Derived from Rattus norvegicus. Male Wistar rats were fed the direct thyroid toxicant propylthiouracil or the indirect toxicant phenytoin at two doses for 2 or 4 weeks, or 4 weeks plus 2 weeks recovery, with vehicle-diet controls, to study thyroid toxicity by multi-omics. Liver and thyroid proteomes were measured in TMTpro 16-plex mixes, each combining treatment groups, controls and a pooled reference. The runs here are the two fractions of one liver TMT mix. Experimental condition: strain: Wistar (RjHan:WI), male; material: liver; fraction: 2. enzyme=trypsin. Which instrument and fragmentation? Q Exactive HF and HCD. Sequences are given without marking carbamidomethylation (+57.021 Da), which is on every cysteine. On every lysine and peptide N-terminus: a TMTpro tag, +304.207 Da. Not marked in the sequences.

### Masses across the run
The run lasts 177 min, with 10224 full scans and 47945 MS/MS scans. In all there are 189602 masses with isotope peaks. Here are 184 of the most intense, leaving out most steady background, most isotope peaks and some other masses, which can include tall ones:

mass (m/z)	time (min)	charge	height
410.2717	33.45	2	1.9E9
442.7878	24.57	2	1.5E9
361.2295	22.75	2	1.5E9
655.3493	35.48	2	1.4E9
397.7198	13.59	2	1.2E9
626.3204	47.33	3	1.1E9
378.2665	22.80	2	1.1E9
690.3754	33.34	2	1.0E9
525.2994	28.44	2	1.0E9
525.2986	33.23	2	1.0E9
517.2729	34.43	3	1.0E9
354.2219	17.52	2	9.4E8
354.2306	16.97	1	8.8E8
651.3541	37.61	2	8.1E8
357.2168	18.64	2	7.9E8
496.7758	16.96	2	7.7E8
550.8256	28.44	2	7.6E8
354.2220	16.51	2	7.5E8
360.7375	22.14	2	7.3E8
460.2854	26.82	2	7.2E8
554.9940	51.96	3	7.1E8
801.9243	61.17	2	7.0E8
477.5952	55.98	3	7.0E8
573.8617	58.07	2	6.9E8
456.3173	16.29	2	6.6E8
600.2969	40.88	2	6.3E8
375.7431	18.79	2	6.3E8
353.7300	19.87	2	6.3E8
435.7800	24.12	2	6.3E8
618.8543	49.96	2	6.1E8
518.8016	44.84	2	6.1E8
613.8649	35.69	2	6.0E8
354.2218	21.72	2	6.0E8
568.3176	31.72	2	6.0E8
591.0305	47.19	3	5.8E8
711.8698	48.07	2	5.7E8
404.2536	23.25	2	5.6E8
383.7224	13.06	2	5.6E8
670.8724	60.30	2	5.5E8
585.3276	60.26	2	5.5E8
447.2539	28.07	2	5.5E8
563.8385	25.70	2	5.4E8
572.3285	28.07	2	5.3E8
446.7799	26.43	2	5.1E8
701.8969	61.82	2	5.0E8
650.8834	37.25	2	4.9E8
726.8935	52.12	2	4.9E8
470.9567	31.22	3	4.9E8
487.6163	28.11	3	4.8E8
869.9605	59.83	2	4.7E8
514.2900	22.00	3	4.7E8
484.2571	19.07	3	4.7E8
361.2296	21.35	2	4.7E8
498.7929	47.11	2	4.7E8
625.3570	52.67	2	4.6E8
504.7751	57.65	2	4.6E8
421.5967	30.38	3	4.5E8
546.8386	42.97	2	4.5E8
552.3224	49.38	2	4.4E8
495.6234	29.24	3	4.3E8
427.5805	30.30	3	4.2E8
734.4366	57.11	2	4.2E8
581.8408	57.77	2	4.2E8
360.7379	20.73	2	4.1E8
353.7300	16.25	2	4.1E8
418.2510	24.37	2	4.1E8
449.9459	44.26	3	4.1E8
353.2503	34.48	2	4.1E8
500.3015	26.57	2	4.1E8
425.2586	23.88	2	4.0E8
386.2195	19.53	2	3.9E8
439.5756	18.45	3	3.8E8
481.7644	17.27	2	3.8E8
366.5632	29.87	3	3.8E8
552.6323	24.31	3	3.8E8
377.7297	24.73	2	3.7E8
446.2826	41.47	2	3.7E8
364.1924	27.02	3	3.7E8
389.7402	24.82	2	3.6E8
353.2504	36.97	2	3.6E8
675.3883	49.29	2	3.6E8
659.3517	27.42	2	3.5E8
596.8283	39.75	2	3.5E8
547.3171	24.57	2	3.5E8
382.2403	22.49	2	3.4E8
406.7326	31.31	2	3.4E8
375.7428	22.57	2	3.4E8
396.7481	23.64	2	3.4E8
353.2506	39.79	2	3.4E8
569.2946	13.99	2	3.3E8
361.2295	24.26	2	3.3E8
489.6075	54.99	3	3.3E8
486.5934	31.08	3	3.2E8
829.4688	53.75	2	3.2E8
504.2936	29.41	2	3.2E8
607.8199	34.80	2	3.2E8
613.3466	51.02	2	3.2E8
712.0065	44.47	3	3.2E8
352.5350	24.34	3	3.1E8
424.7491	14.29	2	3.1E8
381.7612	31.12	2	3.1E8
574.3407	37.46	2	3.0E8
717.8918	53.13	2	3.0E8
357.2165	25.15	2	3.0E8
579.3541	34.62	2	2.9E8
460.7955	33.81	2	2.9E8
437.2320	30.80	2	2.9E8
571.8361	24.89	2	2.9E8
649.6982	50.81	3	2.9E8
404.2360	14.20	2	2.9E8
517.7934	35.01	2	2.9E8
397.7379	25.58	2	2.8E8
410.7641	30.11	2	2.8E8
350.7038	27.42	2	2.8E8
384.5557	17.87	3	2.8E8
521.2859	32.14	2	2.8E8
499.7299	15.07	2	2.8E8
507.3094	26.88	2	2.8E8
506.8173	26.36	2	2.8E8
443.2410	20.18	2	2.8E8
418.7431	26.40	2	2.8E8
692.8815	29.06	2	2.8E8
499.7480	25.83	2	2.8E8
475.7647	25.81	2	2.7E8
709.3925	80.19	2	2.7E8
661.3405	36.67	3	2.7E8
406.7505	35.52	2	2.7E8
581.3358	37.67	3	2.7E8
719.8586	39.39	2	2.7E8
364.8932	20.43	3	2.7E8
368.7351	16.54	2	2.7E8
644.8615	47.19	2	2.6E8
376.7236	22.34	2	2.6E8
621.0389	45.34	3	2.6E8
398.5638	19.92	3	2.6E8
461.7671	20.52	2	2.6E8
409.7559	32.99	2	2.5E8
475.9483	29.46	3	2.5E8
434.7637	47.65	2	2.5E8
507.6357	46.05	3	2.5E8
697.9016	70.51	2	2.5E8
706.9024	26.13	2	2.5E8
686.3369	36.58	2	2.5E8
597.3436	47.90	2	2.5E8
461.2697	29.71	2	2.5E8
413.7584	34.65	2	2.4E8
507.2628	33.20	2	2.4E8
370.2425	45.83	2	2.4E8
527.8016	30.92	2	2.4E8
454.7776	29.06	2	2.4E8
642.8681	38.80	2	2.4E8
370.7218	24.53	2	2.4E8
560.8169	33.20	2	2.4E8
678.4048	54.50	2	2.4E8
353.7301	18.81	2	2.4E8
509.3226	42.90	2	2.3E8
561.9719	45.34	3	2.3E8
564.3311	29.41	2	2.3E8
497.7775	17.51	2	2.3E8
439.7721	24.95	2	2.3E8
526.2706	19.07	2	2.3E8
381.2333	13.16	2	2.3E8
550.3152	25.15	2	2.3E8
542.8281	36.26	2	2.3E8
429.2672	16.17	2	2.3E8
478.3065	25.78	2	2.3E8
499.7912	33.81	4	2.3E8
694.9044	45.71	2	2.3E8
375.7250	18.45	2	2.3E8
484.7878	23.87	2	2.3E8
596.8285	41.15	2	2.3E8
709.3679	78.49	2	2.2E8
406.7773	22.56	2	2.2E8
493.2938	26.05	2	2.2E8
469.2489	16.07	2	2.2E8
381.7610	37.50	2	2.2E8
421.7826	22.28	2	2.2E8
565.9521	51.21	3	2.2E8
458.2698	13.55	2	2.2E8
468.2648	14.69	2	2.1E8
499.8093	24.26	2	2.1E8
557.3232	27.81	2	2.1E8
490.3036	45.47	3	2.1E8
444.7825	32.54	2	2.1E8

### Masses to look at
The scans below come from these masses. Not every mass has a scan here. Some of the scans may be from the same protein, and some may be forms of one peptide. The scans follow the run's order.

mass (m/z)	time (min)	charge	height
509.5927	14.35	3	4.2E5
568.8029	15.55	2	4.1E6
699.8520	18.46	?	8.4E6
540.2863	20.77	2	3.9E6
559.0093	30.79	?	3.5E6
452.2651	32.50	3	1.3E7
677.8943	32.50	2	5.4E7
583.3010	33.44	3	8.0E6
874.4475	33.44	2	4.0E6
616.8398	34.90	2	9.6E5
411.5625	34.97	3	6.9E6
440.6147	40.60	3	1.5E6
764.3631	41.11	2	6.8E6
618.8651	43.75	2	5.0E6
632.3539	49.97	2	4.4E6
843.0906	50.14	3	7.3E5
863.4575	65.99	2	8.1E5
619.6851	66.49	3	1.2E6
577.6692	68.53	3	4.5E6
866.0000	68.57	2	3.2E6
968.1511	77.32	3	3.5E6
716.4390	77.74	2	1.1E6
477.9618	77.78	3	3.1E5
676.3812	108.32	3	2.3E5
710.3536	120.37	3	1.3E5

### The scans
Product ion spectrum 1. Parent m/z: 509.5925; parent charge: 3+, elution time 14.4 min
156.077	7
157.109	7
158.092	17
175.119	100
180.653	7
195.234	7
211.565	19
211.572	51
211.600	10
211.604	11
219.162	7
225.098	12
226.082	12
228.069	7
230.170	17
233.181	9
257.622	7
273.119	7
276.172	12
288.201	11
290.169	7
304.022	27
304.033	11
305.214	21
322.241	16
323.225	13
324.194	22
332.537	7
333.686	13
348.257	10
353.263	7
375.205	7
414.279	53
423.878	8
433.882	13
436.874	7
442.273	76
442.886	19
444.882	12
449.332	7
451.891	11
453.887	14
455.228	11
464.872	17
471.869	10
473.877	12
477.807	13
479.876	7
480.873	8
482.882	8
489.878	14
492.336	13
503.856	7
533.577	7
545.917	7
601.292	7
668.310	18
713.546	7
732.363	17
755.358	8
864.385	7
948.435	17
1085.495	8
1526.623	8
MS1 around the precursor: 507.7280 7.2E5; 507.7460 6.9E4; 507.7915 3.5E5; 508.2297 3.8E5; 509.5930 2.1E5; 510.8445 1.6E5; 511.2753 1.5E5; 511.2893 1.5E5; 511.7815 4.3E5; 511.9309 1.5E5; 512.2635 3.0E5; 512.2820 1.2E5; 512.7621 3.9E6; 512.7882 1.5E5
Possible peptides: {"HHSENQSLDR": "99%"}
Protein: Vesicle-associated membrane protein 7 (Vamp7, Q9JHW5)
Labelled peaks: 175.119 y1 | 732.363 y6 | 948.435 y8 | 1085.495 y9 | 442.273 b1 | 290.169 b2^2 | 333.686 b3^2 | 455.228 b5^2 | 157.109 y1-18 | 158.092 y1-17 | 273.119 y2-17 | 601.292 y5-17 | 668.310 b9-17^2 | 414.279 a1 | 305.214 cleaved tag

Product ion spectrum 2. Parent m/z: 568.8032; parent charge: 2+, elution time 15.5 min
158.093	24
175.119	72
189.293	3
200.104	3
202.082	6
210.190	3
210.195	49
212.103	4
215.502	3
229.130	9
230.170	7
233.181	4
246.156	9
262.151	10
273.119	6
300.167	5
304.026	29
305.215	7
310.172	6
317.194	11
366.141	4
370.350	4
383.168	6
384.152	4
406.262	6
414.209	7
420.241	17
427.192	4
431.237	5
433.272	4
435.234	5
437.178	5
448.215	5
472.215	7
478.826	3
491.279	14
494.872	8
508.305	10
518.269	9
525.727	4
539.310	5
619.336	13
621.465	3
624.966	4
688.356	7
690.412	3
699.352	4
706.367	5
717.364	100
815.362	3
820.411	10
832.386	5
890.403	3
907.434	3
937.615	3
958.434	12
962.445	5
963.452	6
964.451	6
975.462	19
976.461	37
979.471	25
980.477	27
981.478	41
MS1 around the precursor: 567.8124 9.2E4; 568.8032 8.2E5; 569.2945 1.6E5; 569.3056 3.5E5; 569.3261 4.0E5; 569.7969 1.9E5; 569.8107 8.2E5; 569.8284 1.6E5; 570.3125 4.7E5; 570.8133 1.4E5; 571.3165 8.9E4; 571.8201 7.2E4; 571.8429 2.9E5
Possible peptides: {"DAQSNAAR": "99%"}
Protein: ATP-dependent RNA helicase A (Dhx9, A0A8I6ABZ7)
Labelled peaks: 175.119 y1 | 246.156 y2 | 317.194 y3 | 431.237 y4 | 518.269 y5 | 717.364 y7 | 420.241 b1 | 491.279 b2 | 619.336 b3 | 706.367 b4 | 820.411 b5 | 158.093 y1-17 | 229.130 y2-17 | 300.167 y3-17 | 414.209 y4-17 | 699.352 y7-18 | 688.356 b4-18 | 200.104 internal-AQ | 202.082 internal-SN | 273.119 internal-SNA | 305.215 cleaved tag

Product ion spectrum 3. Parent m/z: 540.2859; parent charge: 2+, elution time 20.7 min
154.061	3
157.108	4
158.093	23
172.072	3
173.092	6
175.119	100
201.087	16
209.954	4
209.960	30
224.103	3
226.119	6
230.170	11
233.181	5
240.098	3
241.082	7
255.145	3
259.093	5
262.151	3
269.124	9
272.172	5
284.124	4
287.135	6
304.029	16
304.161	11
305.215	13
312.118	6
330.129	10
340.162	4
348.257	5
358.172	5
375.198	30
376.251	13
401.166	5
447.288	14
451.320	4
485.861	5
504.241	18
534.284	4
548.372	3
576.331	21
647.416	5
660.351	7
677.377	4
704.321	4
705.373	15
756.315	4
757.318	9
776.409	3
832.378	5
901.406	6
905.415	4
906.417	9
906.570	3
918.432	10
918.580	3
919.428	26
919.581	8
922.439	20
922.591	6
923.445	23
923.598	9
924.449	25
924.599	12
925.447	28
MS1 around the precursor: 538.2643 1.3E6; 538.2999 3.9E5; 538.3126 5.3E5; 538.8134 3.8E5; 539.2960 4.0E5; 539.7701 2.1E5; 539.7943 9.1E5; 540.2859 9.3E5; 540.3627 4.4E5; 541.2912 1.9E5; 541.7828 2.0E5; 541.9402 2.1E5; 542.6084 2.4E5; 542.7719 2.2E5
Possible peptides: {"AAEEAER": "99%"}
Protein: Hepatocyte growth factor-regulated tyrosine kinase substrate (Hgs, A0A140TAH1)
Labelled peaks: 175.119 y1 | 304.161 y2 | 375.198 y3 | 504.241 y4 | 704.321 y6 | 376.251 b1 | 447.288 b2 | 576.331 b3 | 705.373 b4 | 776.409 b5 | 157.108 y1-18 | 158.093 y1-17 | 287.135 y2-17 | 358.172 y3-17 | 348.257 a1 | 677.377 a4 | 312.118 internal-AEE-18 | 330.129 internal-AEE | 401.166 internal-AEEA | 305.215 cleaved tag

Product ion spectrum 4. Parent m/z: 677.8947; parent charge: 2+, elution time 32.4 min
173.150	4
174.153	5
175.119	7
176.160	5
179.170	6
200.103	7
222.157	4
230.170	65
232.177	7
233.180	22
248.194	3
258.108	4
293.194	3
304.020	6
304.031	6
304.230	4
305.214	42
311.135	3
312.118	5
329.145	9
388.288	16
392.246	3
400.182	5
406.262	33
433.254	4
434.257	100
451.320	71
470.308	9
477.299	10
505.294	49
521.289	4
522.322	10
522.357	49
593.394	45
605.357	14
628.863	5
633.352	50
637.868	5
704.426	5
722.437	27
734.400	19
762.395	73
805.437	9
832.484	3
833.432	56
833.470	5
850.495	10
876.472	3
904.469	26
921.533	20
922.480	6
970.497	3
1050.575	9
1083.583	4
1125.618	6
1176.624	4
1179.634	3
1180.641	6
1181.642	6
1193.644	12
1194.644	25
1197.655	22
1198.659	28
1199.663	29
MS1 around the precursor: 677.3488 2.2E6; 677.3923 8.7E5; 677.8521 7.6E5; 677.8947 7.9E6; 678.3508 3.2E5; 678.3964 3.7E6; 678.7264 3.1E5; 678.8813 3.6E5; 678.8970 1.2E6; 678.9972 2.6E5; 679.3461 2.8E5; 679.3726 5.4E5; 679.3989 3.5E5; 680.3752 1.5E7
Possible peptides: {"EAQEAAK": "99%"}
Protein: Succinate--CoA ligase [GDP-forming] subunit beta, mitochondrial (Suclg2, A0A8I6AHY6)
Labelled peaks: 451.320 y1 | 522.357 y2 | 593.394 y3 | 722.437 y4 | 850.495 y5 | 921.533 y6 | 434.257 b1 | 505.294 b2 | 633.352 b3 | 762.395 b4 | 833.432 b5 | 904.469 b6 | 704.426 y4-18 | 832.484 y5-18 | 833.470 y5-17 | 406.262 a1 | 477.299 a2 | 605.357 a3 | 734.400 a4 | 805.437 a5 | 876.472 a6 | 200.103 internal-AQ | 258.108 internal-QE | 311.135 internal-AQE-18 | 329.145 internal-AQE | 400.182 internal-AQEA | 305.214 cleaved tag

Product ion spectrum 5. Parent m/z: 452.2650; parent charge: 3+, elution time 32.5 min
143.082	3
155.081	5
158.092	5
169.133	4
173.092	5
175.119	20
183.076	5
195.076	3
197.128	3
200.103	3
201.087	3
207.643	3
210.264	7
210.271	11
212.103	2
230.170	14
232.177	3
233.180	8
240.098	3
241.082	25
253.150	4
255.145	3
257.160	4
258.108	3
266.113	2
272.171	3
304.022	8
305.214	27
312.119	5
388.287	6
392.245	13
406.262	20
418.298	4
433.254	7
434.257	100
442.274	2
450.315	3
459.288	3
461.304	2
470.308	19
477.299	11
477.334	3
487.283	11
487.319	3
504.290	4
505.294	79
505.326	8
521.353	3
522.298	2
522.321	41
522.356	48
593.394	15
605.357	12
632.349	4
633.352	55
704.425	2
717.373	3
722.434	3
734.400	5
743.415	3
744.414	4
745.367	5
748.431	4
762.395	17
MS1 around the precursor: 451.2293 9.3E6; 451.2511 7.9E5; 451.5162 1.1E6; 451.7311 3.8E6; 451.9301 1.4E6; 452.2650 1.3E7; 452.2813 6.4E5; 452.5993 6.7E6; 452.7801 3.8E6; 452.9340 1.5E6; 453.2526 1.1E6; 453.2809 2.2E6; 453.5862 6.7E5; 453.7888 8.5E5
The same neutral mass as scan 4, at another charge and at about the same time. Shared peaks include that scan's b1, b2, b3, b4, y2, y3 and y4.
Possible peptides: {"EAQEAAK": "99%"}
Protein: Succinate--CoA ligase [GDP-forming] subunit beta, mitochondrial (Suclg2, A0A8I6AHY6)
Labelled peaks: 522.356 y2 | 593.394 y3 | 722.434 y4 | 434.257 b1 | 505.294 b2 | 633.352 b3 | 762.395 b4 | 505.326 y2-17 | 704.425 y4-18 | 487.283 b2-18 | 745.367 b4-17 | 406.262 a1 | 477.299 a2 | 605.357 a3 | 734.400 a4 | 143.082 internal-AA | 173.092 internal-EA-28 | 183.076 internal-EA-18 | 200.103 internal-AQ | 201.087 internal-EA | 240.098 internal-QE-18 | 258.108 internal-QE | 305.214 cleaved tag

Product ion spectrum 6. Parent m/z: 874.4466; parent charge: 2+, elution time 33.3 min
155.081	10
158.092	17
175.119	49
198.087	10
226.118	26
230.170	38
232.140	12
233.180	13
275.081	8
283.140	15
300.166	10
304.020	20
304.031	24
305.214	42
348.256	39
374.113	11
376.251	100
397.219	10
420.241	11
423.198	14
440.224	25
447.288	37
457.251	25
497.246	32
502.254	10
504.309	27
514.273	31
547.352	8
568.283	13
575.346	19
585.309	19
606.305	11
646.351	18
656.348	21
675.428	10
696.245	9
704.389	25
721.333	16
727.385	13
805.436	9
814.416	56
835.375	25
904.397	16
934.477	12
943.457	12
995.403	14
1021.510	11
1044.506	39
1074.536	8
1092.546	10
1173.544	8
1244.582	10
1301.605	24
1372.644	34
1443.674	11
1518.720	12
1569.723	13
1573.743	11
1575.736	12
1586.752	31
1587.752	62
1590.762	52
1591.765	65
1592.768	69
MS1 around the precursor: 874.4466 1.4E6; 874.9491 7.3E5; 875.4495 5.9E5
Possible peptides: {"AAGAETESAAAGPQGR": "99%"}
Protein: Sedoheptulokinase (Shpk, A6HGI8)
Labelled peaks: 175.119 y1 | 232.140 y2 | 457.251 y4 | 514.273 y5 | 585.309 y6 | 656.348 y7 | 727.385 y8 | 814.416 y9 | 943.457 y10 | 1044.506 y11 | 1173.544 y12 | 1244.582 y13 | 1301.605 y14 | 1372.644 y15 | 376.251 b1 | 447.288 b2 | 504.309 b3 | 575.346 b4 | 704.389 b5 | 805.436 b6 | 934.477 b7 | 1021.510 b8 | 1092.546 b9 | 158.092 y1-17 | 440.224 y4-17 | 497.246 y5-17 | 568.283 y6-17 | 1074.536 b9-18 | 348.256 a1 | 547.352 a4 | 155.081 internal-GP | 226.118 internal-PQ | 283.140 internal-GPQ | 305.214 cleaved tag

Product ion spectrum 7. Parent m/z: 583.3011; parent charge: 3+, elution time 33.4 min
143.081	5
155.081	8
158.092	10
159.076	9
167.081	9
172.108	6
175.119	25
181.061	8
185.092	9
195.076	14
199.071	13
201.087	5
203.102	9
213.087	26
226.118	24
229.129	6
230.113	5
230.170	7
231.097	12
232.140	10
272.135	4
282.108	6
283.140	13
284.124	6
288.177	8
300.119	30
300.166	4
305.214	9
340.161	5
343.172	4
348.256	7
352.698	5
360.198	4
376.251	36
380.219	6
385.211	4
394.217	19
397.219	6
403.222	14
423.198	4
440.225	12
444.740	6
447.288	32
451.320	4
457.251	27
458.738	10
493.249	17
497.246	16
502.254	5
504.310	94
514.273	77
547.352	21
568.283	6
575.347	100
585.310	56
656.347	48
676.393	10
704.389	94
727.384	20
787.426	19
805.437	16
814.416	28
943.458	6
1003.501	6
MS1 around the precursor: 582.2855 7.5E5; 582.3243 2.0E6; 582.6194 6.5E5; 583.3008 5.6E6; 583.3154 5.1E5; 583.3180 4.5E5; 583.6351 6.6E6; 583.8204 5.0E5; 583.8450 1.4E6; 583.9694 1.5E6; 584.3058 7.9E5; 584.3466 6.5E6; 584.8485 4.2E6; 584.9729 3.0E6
Same neutral mass as scan 6, at another charge and at about the same time. Shared peaks include that scan's y2, y4, y5, y6, y7, y8, y9 and y10.
Possible peptides: {"AAGAETESAAAGPQGR": "99%"}
Protein: Sedoheptulokinase (Shpk, A6HGI8)
Labelled peaks: 175.119 y1 | 232.140 y2 | 360.198 y3 | 457.251 y4 | 229.129 y4^2 | 514.273 y5 | 585.310 y6 | 656.347 y7 | 727.384 y8 | 814.416 y9 | 943.458 y10 | 376.251 b1 | 447.288 b2 | 504.310 b3 | 575.347 b4 | 704.389 b5 | 805.437 b6 | 158.092 y1-17 | 343.172 y3-17 | 440.225 y4-17 | 497.246 y5-17 | 568.283 y6-17 | 787.426 b6-18 | 1003.501 b8-18 | 348.256 a1 | 547.352 a4 | 676.393 a5 | 143.081 internal-AA | 155.081 internal-GP | 159.076 internal-SA | 201.087 internal-AE | 203.102 internal-ET-28 | 213.087 internal-ET-18 | 226.118 internal-PQ | 230.113 internal-SAA | 231.097 internal-ET | 283.140 internal-GPQ | 340.161 internal-GPQG | 305.214 cleaved tag

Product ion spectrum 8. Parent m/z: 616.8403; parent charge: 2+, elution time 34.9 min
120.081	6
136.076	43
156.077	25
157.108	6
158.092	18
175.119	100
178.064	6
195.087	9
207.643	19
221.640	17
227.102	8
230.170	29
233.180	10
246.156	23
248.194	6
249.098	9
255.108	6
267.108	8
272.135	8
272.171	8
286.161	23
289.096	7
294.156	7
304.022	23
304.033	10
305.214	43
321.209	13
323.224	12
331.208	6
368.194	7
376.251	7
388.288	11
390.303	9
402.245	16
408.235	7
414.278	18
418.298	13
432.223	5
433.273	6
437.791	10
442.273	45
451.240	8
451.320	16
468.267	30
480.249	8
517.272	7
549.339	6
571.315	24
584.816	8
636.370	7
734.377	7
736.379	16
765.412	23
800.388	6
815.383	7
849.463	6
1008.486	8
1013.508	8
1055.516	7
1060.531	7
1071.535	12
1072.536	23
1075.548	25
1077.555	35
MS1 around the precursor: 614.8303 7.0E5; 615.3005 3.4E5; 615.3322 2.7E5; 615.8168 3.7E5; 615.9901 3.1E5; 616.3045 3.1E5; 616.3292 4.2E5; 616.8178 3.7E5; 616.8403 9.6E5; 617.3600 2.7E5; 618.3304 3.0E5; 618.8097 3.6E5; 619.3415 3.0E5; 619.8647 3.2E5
Possible peptides: {"LMSEHGVR": "99%"}
Protein: Succinate--CoA ligase [GDP-forming] subunit beta, mitochondrial (Suclg2, A0A8I6AHY6)
Labelled peaks: 175.119 y1 | 331.208 y3 | 468.267 y4 | 815.383 y7 | 418.298 b1 | 549.339 b2 | 636.370 b3 | 765.412 b4 | 480.249 b6^2 | 157.108 y1-18 | 158.092 y1-17 | 451.240 y4-17 | 390.303 a1 | 294.156 internal-HGV | 305.214 cleaved tag
Likely interfering peptide: HEYQANGPEDLNR/3 at m/z 616.30, with 402.245 y3 | 517.272 y4 | 571.315 b2 | 734.377 b3 | 800.388 y7

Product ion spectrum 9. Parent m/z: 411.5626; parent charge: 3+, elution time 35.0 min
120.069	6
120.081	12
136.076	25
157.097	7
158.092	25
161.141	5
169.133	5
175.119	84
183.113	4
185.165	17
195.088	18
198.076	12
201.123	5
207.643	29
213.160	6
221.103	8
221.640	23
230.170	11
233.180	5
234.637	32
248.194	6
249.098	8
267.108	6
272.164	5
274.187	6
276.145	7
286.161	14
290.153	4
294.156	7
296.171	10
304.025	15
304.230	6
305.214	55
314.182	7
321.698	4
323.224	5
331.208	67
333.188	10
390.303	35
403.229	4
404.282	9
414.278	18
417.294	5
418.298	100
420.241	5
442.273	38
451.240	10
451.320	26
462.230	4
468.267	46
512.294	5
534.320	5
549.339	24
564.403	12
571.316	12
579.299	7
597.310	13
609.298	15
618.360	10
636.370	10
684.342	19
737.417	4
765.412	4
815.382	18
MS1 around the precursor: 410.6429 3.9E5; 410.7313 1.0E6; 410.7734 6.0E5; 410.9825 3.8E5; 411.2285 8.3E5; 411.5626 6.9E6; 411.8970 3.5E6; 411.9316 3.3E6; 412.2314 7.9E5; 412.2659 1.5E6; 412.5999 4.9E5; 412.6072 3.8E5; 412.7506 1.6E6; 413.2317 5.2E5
The same neutral mass as scan 8, at another charge and at about the same time. Shared peaks include that scan's b1, b2, b3, b4, y1, y3, y4 and y7.
Possible peptides: {"LMSEHGVR": "99%"}
Protein: Succinate--CoA ligase [GDP-forming] subunit beta, mitochondrial (Suclg2, A0A8I6AHY6)
Labelled peaks: 175.119 y1 | 274.187 y2 | 331.208 y3 | 468.267 y4 | 234.637 y4^2 | 597.310 y5 | 684.342 y6 | 815.382 y7 | 418.298 b1 | 549.339 b2 | 636.370 b3 | 765.412 b4 | 158.092 y1-17 | 314.182 y3-17 | 451.240 y4-17 | 579.299 y5-18 | 290.153 y5-18^2 | 618.360 b3-18 | 390.303 a1 | 737.417 a4 | 157.097 internal-GV | 195.088 internal-HG | 249.098 internal-EH-18 | 267.108 internal-EH | 294.156 internal-HGV | 305.214 cleaved tag

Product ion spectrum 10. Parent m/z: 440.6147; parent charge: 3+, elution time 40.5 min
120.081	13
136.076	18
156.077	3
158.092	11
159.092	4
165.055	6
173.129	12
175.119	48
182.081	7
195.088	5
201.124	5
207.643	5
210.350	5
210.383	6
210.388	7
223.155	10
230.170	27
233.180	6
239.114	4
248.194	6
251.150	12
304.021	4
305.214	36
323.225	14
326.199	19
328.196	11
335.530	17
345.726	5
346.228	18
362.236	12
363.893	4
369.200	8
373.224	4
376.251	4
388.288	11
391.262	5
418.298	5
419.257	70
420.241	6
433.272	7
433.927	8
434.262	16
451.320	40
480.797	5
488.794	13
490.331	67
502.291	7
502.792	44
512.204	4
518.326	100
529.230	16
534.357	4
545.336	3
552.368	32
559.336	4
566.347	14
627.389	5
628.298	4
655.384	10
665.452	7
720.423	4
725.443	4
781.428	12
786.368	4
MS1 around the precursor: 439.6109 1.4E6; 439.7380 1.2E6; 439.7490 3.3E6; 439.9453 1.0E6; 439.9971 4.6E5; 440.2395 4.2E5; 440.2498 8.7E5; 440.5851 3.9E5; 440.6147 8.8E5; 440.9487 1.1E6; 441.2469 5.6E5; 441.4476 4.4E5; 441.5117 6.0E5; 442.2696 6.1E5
Possible peptides: {"GGVHLTK": "99%"}
Protein: Succinate--CoA ligase [GDP-forming] subunit beta, mitochondrial (Suclg2, A0A8I6AHY6)
Labelled peaks: 451.320 y1 | 552.368 y2 | 665.452 y3 | 362.236 b1 | 419.257 b2 | 518.326 b3 | 655.384 b4 | 328.196 b4^2 | 534.357 y2-18 | 391.262 a2 | 490.331 a3 | 627.389 a4 | 305.214 cleaved tag

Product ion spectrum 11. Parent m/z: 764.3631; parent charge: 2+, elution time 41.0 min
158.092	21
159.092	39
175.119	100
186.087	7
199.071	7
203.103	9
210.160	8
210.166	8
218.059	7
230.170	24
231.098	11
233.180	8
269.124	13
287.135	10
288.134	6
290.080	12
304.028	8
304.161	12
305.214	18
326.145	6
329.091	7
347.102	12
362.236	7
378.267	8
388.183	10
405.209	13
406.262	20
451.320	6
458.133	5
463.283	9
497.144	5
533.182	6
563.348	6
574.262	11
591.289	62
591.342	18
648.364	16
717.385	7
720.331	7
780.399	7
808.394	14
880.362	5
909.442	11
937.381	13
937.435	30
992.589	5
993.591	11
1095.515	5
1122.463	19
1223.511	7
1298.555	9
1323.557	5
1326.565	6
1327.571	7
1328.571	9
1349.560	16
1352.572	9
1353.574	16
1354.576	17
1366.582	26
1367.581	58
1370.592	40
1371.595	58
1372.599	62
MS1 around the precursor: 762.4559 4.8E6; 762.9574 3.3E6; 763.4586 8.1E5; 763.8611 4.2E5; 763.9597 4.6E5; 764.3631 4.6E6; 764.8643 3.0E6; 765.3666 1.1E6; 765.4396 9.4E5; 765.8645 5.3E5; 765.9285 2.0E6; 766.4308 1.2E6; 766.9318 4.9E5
Possible peptides: {"TGQGCEWTER": "99%"}
Protein: Sedoheptulokinase (Shpk, A6HGI8)
Labelled peaks: 175.119 y1 | 304.161 y2 | 405.209 y3 | 591.289 y4 | 720.331 y5 | 880.362 y6 | 937.381 y7 | 1122.463 y9 | 406.262 b1 | 463.283 b2 | 591.342 b3 | 648.364 b4 | 808.394 b5 | 937.435 b6 | 158.092 y1-17 | 287.135 y2-17 | 388.183 y3-17 | 574.262 y4-17 | 378.267 a1 | 563.348 a3 | 780.399 a5 | 909.442 a6 | 186.087 internal-GQ | 203.103 internal-TE-28 | 218.059 internal-GC | 231.098 internal-TE | 288.134 internal-WT | 290.080 internal-CE | 329.091 internal-GCE-18 | 347.102 internal-GCE | 533.182 internal-GCEW | 159.092 imm(W) | 305.214 cleaved tag

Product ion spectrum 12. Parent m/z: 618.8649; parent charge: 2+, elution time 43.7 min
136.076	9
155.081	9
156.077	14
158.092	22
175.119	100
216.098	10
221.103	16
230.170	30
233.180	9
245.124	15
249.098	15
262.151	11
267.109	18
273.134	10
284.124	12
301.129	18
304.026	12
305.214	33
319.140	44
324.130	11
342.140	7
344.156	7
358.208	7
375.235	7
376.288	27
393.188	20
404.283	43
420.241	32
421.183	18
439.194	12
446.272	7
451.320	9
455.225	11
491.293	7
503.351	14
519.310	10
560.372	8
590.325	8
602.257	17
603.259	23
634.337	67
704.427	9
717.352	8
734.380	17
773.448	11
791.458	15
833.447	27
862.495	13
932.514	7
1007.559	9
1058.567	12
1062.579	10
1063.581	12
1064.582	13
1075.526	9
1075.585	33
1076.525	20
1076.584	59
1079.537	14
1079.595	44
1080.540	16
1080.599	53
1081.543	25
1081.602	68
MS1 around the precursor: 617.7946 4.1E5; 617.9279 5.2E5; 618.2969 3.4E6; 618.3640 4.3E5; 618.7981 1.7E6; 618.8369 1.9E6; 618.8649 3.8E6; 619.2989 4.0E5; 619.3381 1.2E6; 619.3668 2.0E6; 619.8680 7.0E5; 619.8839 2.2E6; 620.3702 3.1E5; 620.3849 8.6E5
Possible peptides: {"VVGSGSALSR": "99%"}
Protein: Sedoheptulokinase (Shpk, A6HGI8)
Labelled peaks: 175.119 y1 | 262.151 y2 | 375.235 y3 | 446.272 y4 | 590.325 y6 | 734.380 y8 | 833.447 y9 | 404.283 b1 | 503.351 b2 | 560.372 b3 | 704.427 b5 | 791.458 b6 | 862.495 b7 | 158.092 y1-17 | 245.124 y2-17 | 358.208 y3-17 | 717.352 y8-17 | 773.448 b6-18 | 376.288 a1 | 216.098 internal-GSA | 305.214 cleaved tag

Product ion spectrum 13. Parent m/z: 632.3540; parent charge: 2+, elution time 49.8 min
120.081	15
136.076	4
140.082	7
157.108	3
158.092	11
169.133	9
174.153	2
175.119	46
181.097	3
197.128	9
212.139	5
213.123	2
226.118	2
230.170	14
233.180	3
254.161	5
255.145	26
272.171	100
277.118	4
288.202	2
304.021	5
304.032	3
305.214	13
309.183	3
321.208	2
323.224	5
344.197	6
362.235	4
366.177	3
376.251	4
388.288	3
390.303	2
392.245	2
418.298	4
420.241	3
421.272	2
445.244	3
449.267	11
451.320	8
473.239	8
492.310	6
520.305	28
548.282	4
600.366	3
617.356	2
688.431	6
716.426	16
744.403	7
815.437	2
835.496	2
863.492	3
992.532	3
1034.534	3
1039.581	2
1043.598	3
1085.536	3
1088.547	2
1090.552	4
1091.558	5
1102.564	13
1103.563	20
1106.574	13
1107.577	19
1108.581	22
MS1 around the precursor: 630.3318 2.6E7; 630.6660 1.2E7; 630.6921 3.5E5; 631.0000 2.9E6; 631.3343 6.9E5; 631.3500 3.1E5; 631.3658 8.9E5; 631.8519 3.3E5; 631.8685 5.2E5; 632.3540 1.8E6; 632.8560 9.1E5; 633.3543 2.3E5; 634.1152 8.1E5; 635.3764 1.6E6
Possible peptides: {"GSAPVFEPR": "99%"}
Protein: Sedoheptulokinase (Shpk, A6HGI8)
Labelled peaks: 175.119 y1 | 272.171 y2 | 548.282 y4 | 744.403 y6 | 815.437 y7 | 362.235 b1 | 449.267 b2 | 520.305 b3 | 617.356 b4 | 716.426 b5 | 863.492 b6 | 992.532 b7 | 157.108 y1-18 | 158.092 y1-17 | 254.161 y2-18 | 255.145 y2-17 | 421.272 a2 | 492.310 a3 | 688.431 a5 | 835.496 a6 | 169.133 internal-PV-28 | 197.128 internal-PV | 277.118 internal-FE | 344.197 internal-PVF | 473.239 internal-PVFE | 120.081 imm(F) | 305.214 cleaved tag

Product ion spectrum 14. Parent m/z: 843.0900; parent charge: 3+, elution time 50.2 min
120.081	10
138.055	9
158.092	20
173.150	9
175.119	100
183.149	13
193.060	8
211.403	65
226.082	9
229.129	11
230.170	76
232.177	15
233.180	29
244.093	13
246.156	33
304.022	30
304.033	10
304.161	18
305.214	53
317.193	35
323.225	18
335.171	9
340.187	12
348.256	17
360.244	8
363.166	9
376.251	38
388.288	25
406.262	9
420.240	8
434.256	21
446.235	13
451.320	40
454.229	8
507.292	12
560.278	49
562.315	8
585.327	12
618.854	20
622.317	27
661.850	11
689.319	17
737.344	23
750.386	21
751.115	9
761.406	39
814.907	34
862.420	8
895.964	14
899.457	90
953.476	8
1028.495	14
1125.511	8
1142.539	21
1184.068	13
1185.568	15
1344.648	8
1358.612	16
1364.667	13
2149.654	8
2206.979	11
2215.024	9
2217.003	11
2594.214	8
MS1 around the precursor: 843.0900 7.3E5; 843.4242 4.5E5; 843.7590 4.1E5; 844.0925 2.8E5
Possible peptides: {"AMDDKSENEPIENEAAR": "99%"}
Protein: Succinate--CoA ligase [GDP-forming] subunit beta, mitochondrial (Suclg2, A0A8I6AHY6)
Labelled peaks: 175.119 y1 | 246.156 y2 | 317.193 y3 | 446.235 y4 | 560.278 y5 | 689.319 y6 | 899.457 y8 | 1028.495 y9 | 1142.539 y10 | 1358.612 y12 | 895.964 y13^2 | 953.476 y14^2 | 376.251 b1 | 507.292 b2 | 622.317 b3 | 737.344 b4 | 585.327 b5^2 | 750.386 b8^2 | 814.907 b9^2 | 158.092 y1-17 | 229.129 y2-17 | 1125.511 y10-17 | 348.256 a1 | 226.082 internal-EN-18 | 244.093 internal-EN | 340.187 internal-EPI | 454.229 internal-NEPI | 305.214 cleaved tag

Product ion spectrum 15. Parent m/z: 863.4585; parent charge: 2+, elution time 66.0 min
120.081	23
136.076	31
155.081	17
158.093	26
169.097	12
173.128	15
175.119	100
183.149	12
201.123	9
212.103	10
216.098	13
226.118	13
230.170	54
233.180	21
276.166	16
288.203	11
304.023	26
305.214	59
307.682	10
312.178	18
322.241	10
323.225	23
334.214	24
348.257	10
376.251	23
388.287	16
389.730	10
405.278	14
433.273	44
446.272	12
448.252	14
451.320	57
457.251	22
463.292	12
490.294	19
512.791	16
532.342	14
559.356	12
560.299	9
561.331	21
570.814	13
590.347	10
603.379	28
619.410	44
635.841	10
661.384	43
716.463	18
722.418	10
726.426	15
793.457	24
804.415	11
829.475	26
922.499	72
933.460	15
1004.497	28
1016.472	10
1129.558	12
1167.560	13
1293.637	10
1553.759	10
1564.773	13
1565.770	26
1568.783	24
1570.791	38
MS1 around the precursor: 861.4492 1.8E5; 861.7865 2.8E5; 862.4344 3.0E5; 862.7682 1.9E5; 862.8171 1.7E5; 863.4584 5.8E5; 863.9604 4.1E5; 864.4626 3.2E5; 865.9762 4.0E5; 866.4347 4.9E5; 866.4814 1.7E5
Possible peptides: {"QQQDEAYLASLR": "99%"}
Protein: FAS-associated factor 2 (Faf2, Q5BK32)
Labelled peaks: 175.119 y1 | 288.203 y2 | 446.272 y4 | 559.356 y5 | 722.418 y6 | 793.457 y7 | 922.499 y8 | 1293.637 y11 | 433.273 b1 | 561.331 b2 | 804.415 b4 | 933.460 b5 | 1004.497 b6 | 1167.560 b7 | 158.093 y1-17 | 405.278 a1 | 136.076 imm(Y) | 305.214 cleaved tag

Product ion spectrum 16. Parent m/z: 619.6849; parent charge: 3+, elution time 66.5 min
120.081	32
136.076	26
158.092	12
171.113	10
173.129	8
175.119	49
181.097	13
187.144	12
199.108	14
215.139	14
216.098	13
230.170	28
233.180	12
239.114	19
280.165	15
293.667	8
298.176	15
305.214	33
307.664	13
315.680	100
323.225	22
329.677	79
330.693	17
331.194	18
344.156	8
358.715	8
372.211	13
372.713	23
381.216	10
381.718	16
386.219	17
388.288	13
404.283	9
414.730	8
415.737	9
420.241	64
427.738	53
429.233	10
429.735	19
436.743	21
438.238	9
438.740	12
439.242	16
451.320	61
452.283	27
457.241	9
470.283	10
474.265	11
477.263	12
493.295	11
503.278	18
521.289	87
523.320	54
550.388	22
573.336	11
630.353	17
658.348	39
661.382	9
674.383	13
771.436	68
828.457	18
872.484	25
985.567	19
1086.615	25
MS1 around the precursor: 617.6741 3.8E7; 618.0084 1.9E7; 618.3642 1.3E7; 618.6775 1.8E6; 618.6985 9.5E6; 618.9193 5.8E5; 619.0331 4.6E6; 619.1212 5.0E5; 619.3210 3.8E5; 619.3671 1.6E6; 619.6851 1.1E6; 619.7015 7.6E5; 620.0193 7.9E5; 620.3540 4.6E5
Possible peptides: {"DTHLTITPTVLGER": "99%"}
Protein: Sedoheptulokinase (Shpk, A6HGI8)
Labelled peaks: 175.119 y1 | 181.097 y3^2 | 474.265 y4 | 573.336 y5 | 674.383 y6 | 420.241 b1 | 521.289 b2 | 658.348 b3 | 329.677 b3^2 | 771.436 b4 | 386.219 b4^2 | 872.484 b5 | 436.743 b5^2 | 985.567 b6 | 1086.615 b7 | 158.092 y1-17 | 344.156 y3-17 | 457.241 y4-17 | 503.278 b2-18 | 427.738 b5-18^2 | 630.353 a3 | 171.113 internal-LG | 187.144 internal-LT-28 | 199.108 internal-TP | 215.139 internal-LT | 239.114 internal-TH | 280.165 internal-PTV-18 | 298.176 internal-PTV | 305.214 cleaved tag

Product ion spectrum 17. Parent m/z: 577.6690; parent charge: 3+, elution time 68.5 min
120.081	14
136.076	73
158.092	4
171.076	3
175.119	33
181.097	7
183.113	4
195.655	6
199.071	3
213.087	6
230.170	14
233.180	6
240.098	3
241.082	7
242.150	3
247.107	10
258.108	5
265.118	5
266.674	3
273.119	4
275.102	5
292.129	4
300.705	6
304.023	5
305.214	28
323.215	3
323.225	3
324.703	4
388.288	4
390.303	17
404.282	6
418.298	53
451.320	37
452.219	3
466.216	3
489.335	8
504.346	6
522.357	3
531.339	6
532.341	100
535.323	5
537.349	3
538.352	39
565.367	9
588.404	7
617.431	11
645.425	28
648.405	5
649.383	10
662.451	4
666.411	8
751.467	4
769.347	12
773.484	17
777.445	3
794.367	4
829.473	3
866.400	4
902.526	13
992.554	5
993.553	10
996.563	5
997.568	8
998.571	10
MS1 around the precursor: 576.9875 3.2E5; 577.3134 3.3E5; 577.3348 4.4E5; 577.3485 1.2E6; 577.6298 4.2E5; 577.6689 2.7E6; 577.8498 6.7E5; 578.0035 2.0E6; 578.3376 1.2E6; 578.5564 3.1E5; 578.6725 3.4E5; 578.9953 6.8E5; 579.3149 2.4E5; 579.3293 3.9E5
Possible peptides: {"LNLQEYQSK": "99%"}
Protein: Succinate--CoA ligase [GDP-forming] subunit beta, mitochondrial (Suclg2, A0A8I6AHY6)
Labelled peaks: 451.320 y1 | 538.352 y2 | 666.411 y3 | 829.473 y4 | 418.298 b1 | 532.341 b2 | 645.425 b3 | 773.484 b4 | 902.526 b5 | 648.405 y3-18 | 649.383 y3-17 | 324.703 y3-18^2 | 390.303 a1 | 504.346 a2 | 617.431 a3 | 240.098 internal-QE-18 | 242.150 internal-LQ | 258.108 internal-QE | 292.129 internal-YQ | 136.076 imm(Y) | 305.214 cleaved tag

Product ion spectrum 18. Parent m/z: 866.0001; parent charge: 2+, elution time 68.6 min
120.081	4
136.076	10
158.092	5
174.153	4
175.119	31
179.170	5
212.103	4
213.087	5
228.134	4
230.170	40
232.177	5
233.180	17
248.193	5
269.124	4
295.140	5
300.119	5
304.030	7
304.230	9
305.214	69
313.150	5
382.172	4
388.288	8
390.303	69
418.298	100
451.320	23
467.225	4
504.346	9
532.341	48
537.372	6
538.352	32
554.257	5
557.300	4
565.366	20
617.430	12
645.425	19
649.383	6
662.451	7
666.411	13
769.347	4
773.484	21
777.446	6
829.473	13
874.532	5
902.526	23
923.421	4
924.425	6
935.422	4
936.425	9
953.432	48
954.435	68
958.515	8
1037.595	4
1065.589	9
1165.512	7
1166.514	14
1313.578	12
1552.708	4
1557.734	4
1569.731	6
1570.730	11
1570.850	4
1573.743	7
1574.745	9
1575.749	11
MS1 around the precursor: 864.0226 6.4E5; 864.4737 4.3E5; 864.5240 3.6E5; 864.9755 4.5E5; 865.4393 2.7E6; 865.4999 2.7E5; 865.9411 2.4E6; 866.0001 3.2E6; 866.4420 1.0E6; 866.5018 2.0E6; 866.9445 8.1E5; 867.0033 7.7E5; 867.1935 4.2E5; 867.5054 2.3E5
The same neutral mass as scan 17, at another charge and at about the same time. Recurring here: scan 17's b2, b3, b4, b5, y1, y2, y3 and y4.
Possible peptides: {"LNLQEYQSK": "99%"}
Protein: Succinate--CoA ligase [GDP-forming] subunit beta, mitochondrial (Suclg2, A0A8I6AHY6)
Labelled peaks: 451.320 y1 | 538.352 y2 | 666.411 y3 | 829.473 y4 | 958.515 y5 | 418.298 b1 | 532.341 b2 | 645.425 b3 | 773.484 b4 | 902.526 b5 | 1065.589 b6 | 649.383 y3-17 | 390.303 a1 | 504.346 a2 | 617.430 a3 | 874.532 a5 | 1037.595 a6 | 228.134 internal-NL | 136.076 imm(Y) | 305.214 cleaved tag

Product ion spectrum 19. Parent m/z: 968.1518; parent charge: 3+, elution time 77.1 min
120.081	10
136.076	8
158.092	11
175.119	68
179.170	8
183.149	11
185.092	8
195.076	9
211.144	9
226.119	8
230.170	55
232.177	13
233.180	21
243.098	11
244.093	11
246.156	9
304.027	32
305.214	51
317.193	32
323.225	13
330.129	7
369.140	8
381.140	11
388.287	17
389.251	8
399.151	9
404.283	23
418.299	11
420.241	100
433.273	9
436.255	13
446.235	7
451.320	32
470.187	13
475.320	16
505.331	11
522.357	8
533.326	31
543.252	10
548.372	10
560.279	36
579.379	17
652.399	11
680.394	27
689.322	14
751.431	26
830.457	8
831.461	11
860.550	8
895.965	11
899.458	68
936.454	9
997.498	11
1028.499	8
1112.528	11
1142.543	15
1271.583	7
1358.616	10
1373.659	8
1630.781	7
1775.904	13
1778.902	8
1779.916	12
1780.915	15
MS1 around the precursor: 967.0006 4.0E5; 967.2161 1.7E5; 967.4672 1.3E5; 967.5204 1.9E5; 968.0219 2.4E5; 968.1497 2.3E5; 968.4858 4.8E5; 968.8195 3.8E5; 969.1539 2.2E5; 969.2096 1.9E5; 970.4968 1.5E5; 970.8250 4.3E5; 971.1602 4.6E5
Compared with scan 14, this peptide measures about 375.19 Da heavier. Recurring here: scan 14's y4, y5, y6, y8, y9, y10, y12 and y13^2. Shifted by that mass: that scan's b1 to 751.431 (b4 here), b3 to 997.498 (b6 here), b4 to 1112.528 (b7 here).
Possible peptides: {"DIFAMDDKSENEPIENEAAR": "99%"}
Protein: Succinate--CoA ligase [GDP-forming] subunit beta, mitochondrial (Suclg2, A0A8I6AHY6)
Labelled peaks: 175.119 y1 | 246.156 y2 | 317.193 y3 | 446.235 y4 | 560.279 y5 | 689.322 y6 | 899.458 y8 | 1028.499 y9 | 1142.543 y10 | 1271.583 y11 | 1358.616 y12 | 895.965 y13^2 | 420.241 b1 | 533.326 b2 | 680.394 b3 | 751.431 b4 | 997.498 b6 | 1112.528 b7 | 158.092 y1-17 | 543.252 y5-17 | 505.331 a2 | 652.399 a3 | 183.149 internal-PI-28 | 211.144 internal-PI | 244.093 internal-EN | 470.187 internal-ENEP | 120.081 imm(F) | 305.214 cleaved tag

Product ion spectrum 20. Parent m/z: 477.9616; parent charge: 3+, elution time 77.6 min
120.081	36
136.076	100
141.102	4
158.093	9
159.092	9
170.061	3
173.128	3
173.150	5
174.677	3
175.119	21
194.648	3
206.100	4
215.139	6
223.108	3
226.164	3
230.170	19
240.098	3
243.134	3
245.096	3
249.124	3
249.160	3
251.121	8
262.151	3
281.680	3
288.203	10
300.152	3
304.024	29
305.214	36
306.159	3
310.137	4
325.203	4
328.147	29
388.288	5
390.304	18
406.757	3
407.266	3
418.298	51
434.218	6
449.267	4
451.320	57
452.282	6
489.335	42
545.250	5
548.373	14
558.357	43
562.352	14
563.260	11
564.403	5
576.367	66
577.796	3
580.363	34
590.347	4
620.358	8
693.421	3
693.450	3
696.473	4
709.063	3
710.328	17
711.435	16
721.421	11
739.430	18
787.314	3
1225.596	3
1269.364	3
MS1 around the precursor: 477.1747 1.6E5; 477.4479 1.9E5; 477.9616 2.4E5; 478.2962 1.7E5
Possible peptides: {"LASYLEK": "65%", "LASYIEK": "30%"}
Labelled peaks (best match): 451.320 y1 | 226.164 y1^2 | 580.363 y2 | 693.450 y3 | 418.298 b1 | 489.335 b2 | 576.367 b3 | 739.430 b4 | 562.352 y2-18 | 281.680 y2-18^2 | 558.357 b3-18 | 721.421 b4-18 | 390.304 a1 | 548.373 a3 | 711.435 a4 | 215.139 internal-LE-28 | 243.134 internal-LE | 136.076 imm(Y) | 305.214 cleaved tag

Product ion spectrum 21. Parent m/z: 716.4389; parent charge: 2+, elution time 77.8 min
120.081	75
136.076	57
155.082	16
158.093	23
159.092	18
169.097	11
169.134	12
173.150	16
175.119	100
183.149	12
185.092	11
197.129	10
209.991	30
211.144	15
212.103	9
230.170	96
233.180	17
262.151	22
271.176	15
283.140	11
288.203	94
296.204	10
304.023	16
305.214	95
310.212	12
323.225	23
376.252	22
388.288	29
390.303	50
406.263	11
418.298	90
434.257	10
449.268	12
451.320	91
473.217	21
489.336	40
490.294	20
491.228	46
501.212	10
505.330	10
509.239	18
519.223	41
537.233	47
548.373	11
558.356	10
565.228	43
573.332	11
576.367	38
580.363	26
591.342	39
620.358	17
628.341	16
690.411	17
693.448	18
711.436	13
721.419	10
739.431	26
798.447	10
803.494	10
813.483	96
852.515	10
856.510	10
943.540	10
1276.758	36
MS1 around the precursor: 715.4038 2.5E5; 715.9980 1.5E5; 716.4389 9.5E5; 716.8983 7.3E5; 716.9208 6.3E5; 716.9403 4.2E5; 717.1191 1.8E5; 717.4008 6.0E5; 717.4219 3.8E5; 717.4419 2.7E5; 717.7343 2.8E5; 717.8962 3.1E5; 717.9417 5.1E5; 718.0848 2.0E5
Possible peptides: {"LASYLEK": "70%", "LASYIEK": "30%"}
Labelled peaks (best match): 451.320 y1 | 580.363 y2 | 693.448 y3 | 856.510 y4 | 943.540 y5 | 418.298 b1 | 489.336 b2 | 576.367 b3 | 739.431 b4 | 852.515 b5 | 558.356 b3-18 | 721.419 b4-18 | 390.303 a1 | 548.373 a3 | 711.436 a4 | 136.076 imm(Y) | 305.214 cleaved tag

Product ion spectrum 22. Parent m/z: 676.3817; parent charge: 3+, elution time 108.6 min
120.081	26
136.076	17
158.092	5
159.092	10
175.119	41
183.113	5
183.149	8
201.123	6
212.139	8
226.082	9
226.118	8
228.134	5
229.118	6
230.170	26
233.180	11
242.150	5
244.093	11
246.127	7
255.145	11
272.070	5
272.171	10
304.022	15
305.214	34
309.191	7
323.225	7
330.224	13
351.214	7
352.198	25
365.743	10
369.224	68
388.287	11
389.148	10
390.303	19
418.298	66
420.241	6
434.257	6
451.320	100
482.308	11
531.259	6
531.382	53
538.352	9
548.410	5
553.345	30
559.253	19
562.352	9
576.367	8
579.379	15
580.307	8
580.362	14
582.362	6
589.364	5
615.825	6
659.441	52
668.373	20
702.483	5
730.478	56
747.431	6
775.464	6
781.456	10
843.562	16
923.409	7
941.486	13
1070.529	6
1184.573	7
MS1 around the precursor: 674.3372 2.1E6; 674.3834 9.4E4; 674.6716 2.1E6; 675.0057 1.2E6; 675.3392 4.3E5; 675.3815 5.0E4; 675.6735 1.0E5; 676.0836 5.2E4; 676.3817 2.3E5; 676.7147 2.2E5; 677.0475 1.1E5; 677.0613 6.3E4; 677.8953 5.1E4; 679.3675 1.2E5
Possible peptides: {"IIQALNECLDALPPR": "99%"}
Protein: Sedoheptulokinase (Shpk, A6HGI8)
Labelled peaks: 175.119 y1 | 272.171 y2 | 369.224 y3 | 482.308 y4 | 553.345 y5 | 668.373 y6 | 781.456 y7 | 941.486 y8 | 1070.529 y9 | 1184.573 y10 | 418.298 b1 | 531.382 b2 | 659.441 b3 | 730.478 b4 | 843.562 b5 | 158.092 y1-17 | 255.145 y2-17 | 351.214 y3-18 | 352.198 y3-17 | 390.303 a1 | 702.483 a4 | 201.123 internal-LD-28 | 226.082 internal-NE-18 | 228.134 internal-LN | 229.118 internal-LD | 242.150 internal-IQ | 244.093 internal-NE | 389.148 internal-CLD | 305.214 cleaved tag

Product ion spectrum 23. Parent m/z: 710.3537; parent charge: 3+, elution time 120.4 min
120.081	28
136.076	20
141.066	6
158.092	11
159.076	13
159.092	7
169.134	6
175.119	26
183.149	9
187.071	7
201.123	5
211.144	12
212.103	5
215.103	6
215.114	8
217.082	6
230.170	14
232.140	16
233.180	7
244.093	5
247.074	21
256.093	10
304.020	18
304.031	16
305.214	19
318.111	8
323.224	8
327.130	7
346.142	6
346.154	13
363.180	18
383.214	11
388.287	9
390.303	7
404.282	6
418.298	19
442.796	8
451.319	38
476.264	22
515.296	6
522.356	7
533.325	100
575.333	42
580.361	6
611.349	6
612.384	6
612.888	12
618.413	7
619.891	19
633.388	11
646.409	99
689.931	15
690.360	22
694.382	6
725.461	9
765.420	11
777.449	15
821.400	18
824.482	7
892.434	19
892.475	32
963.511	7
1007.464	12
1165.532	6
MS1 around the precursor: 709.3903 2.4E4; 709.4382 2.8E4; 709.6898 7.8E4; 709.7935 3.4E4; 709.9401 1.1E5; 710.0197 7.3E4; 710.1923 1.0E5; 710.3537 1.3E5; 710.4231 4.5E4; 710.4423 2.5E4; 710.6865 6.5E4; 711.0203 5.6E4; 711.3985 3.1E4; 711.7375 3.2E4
Possible peptides: unidentified

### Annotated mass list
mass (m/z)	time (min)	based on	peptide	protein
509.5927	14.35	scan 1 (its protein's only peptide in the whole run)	HHSENQSLDR	Vamp7 (rests on one peptide)
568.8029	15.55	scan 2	DAQSNAAR	Dhx9
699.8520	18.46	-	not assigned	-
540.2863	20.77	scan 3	AAEEAER	Hgs
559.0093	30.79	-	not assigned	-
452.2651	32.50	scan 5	EAQEAAK	Suclg2
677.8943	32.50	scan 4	EAQEAAK	Suclg2
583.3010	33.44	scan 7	AAGAETESAAAGPQGR	Shpk
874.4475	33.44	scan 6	AAGAETESAAAGPQGR	Shpk
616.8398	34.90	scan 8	LMSEHGVR	Suclg2
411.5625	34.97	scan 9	LMSEHGVR	Suclg2
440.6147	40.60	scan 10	GGVHLTK	Suclg2
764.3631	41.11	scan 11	TGQGCEWTER	Shpk
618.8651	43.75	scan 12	VVGSGSALSR	Shpk
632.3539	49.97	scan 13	GSAPVFEPR	Shpk
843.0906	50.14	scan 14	AMDDKSENEPIENEAAR	Suclg2
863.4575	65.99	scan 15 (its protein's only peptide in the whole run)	QQQDEAYLASLR	Faf2 (rests on one peptide)
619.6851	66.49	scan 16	DTHLTITPTVLGER	Shpk
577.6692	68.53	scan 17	LNLQEYQSK	Suclg2
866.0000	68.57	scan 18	LNLQEYQSK	Suclg2
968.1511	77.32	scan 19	DIFAMDDKSENEPIENEAAR	Suclg2
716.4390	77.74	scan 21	LASYLEK (I or L uncertain)	-
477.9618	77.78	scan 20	LASYLEK (I or L uncertain)	-
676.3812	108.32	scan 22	IIQALNECLDALPPR	Shpk
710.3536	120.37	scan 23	not assigned	-

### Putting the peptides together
- Scans 4, 5, 8, 9, 10, 14, 17, 18 and 19: 6 peptides of Succinate--CoA ligase [GDP-forming] subunit beta, mitochondrial (Suclg2, A0A8I6AHY6). These scans cover residues 48-56, 58-65, 77-83, 112-118 and 282-301 of its 442 residues.
- Scans 6, 7, 11, 12, 13, 16 and 22: 6 peptides of Sedoheptulokinase (Shpk, A6HGI8). These scans cover residues 41-56, 63-77, 99-117, 361-374 and 425-434 of its 472 residues.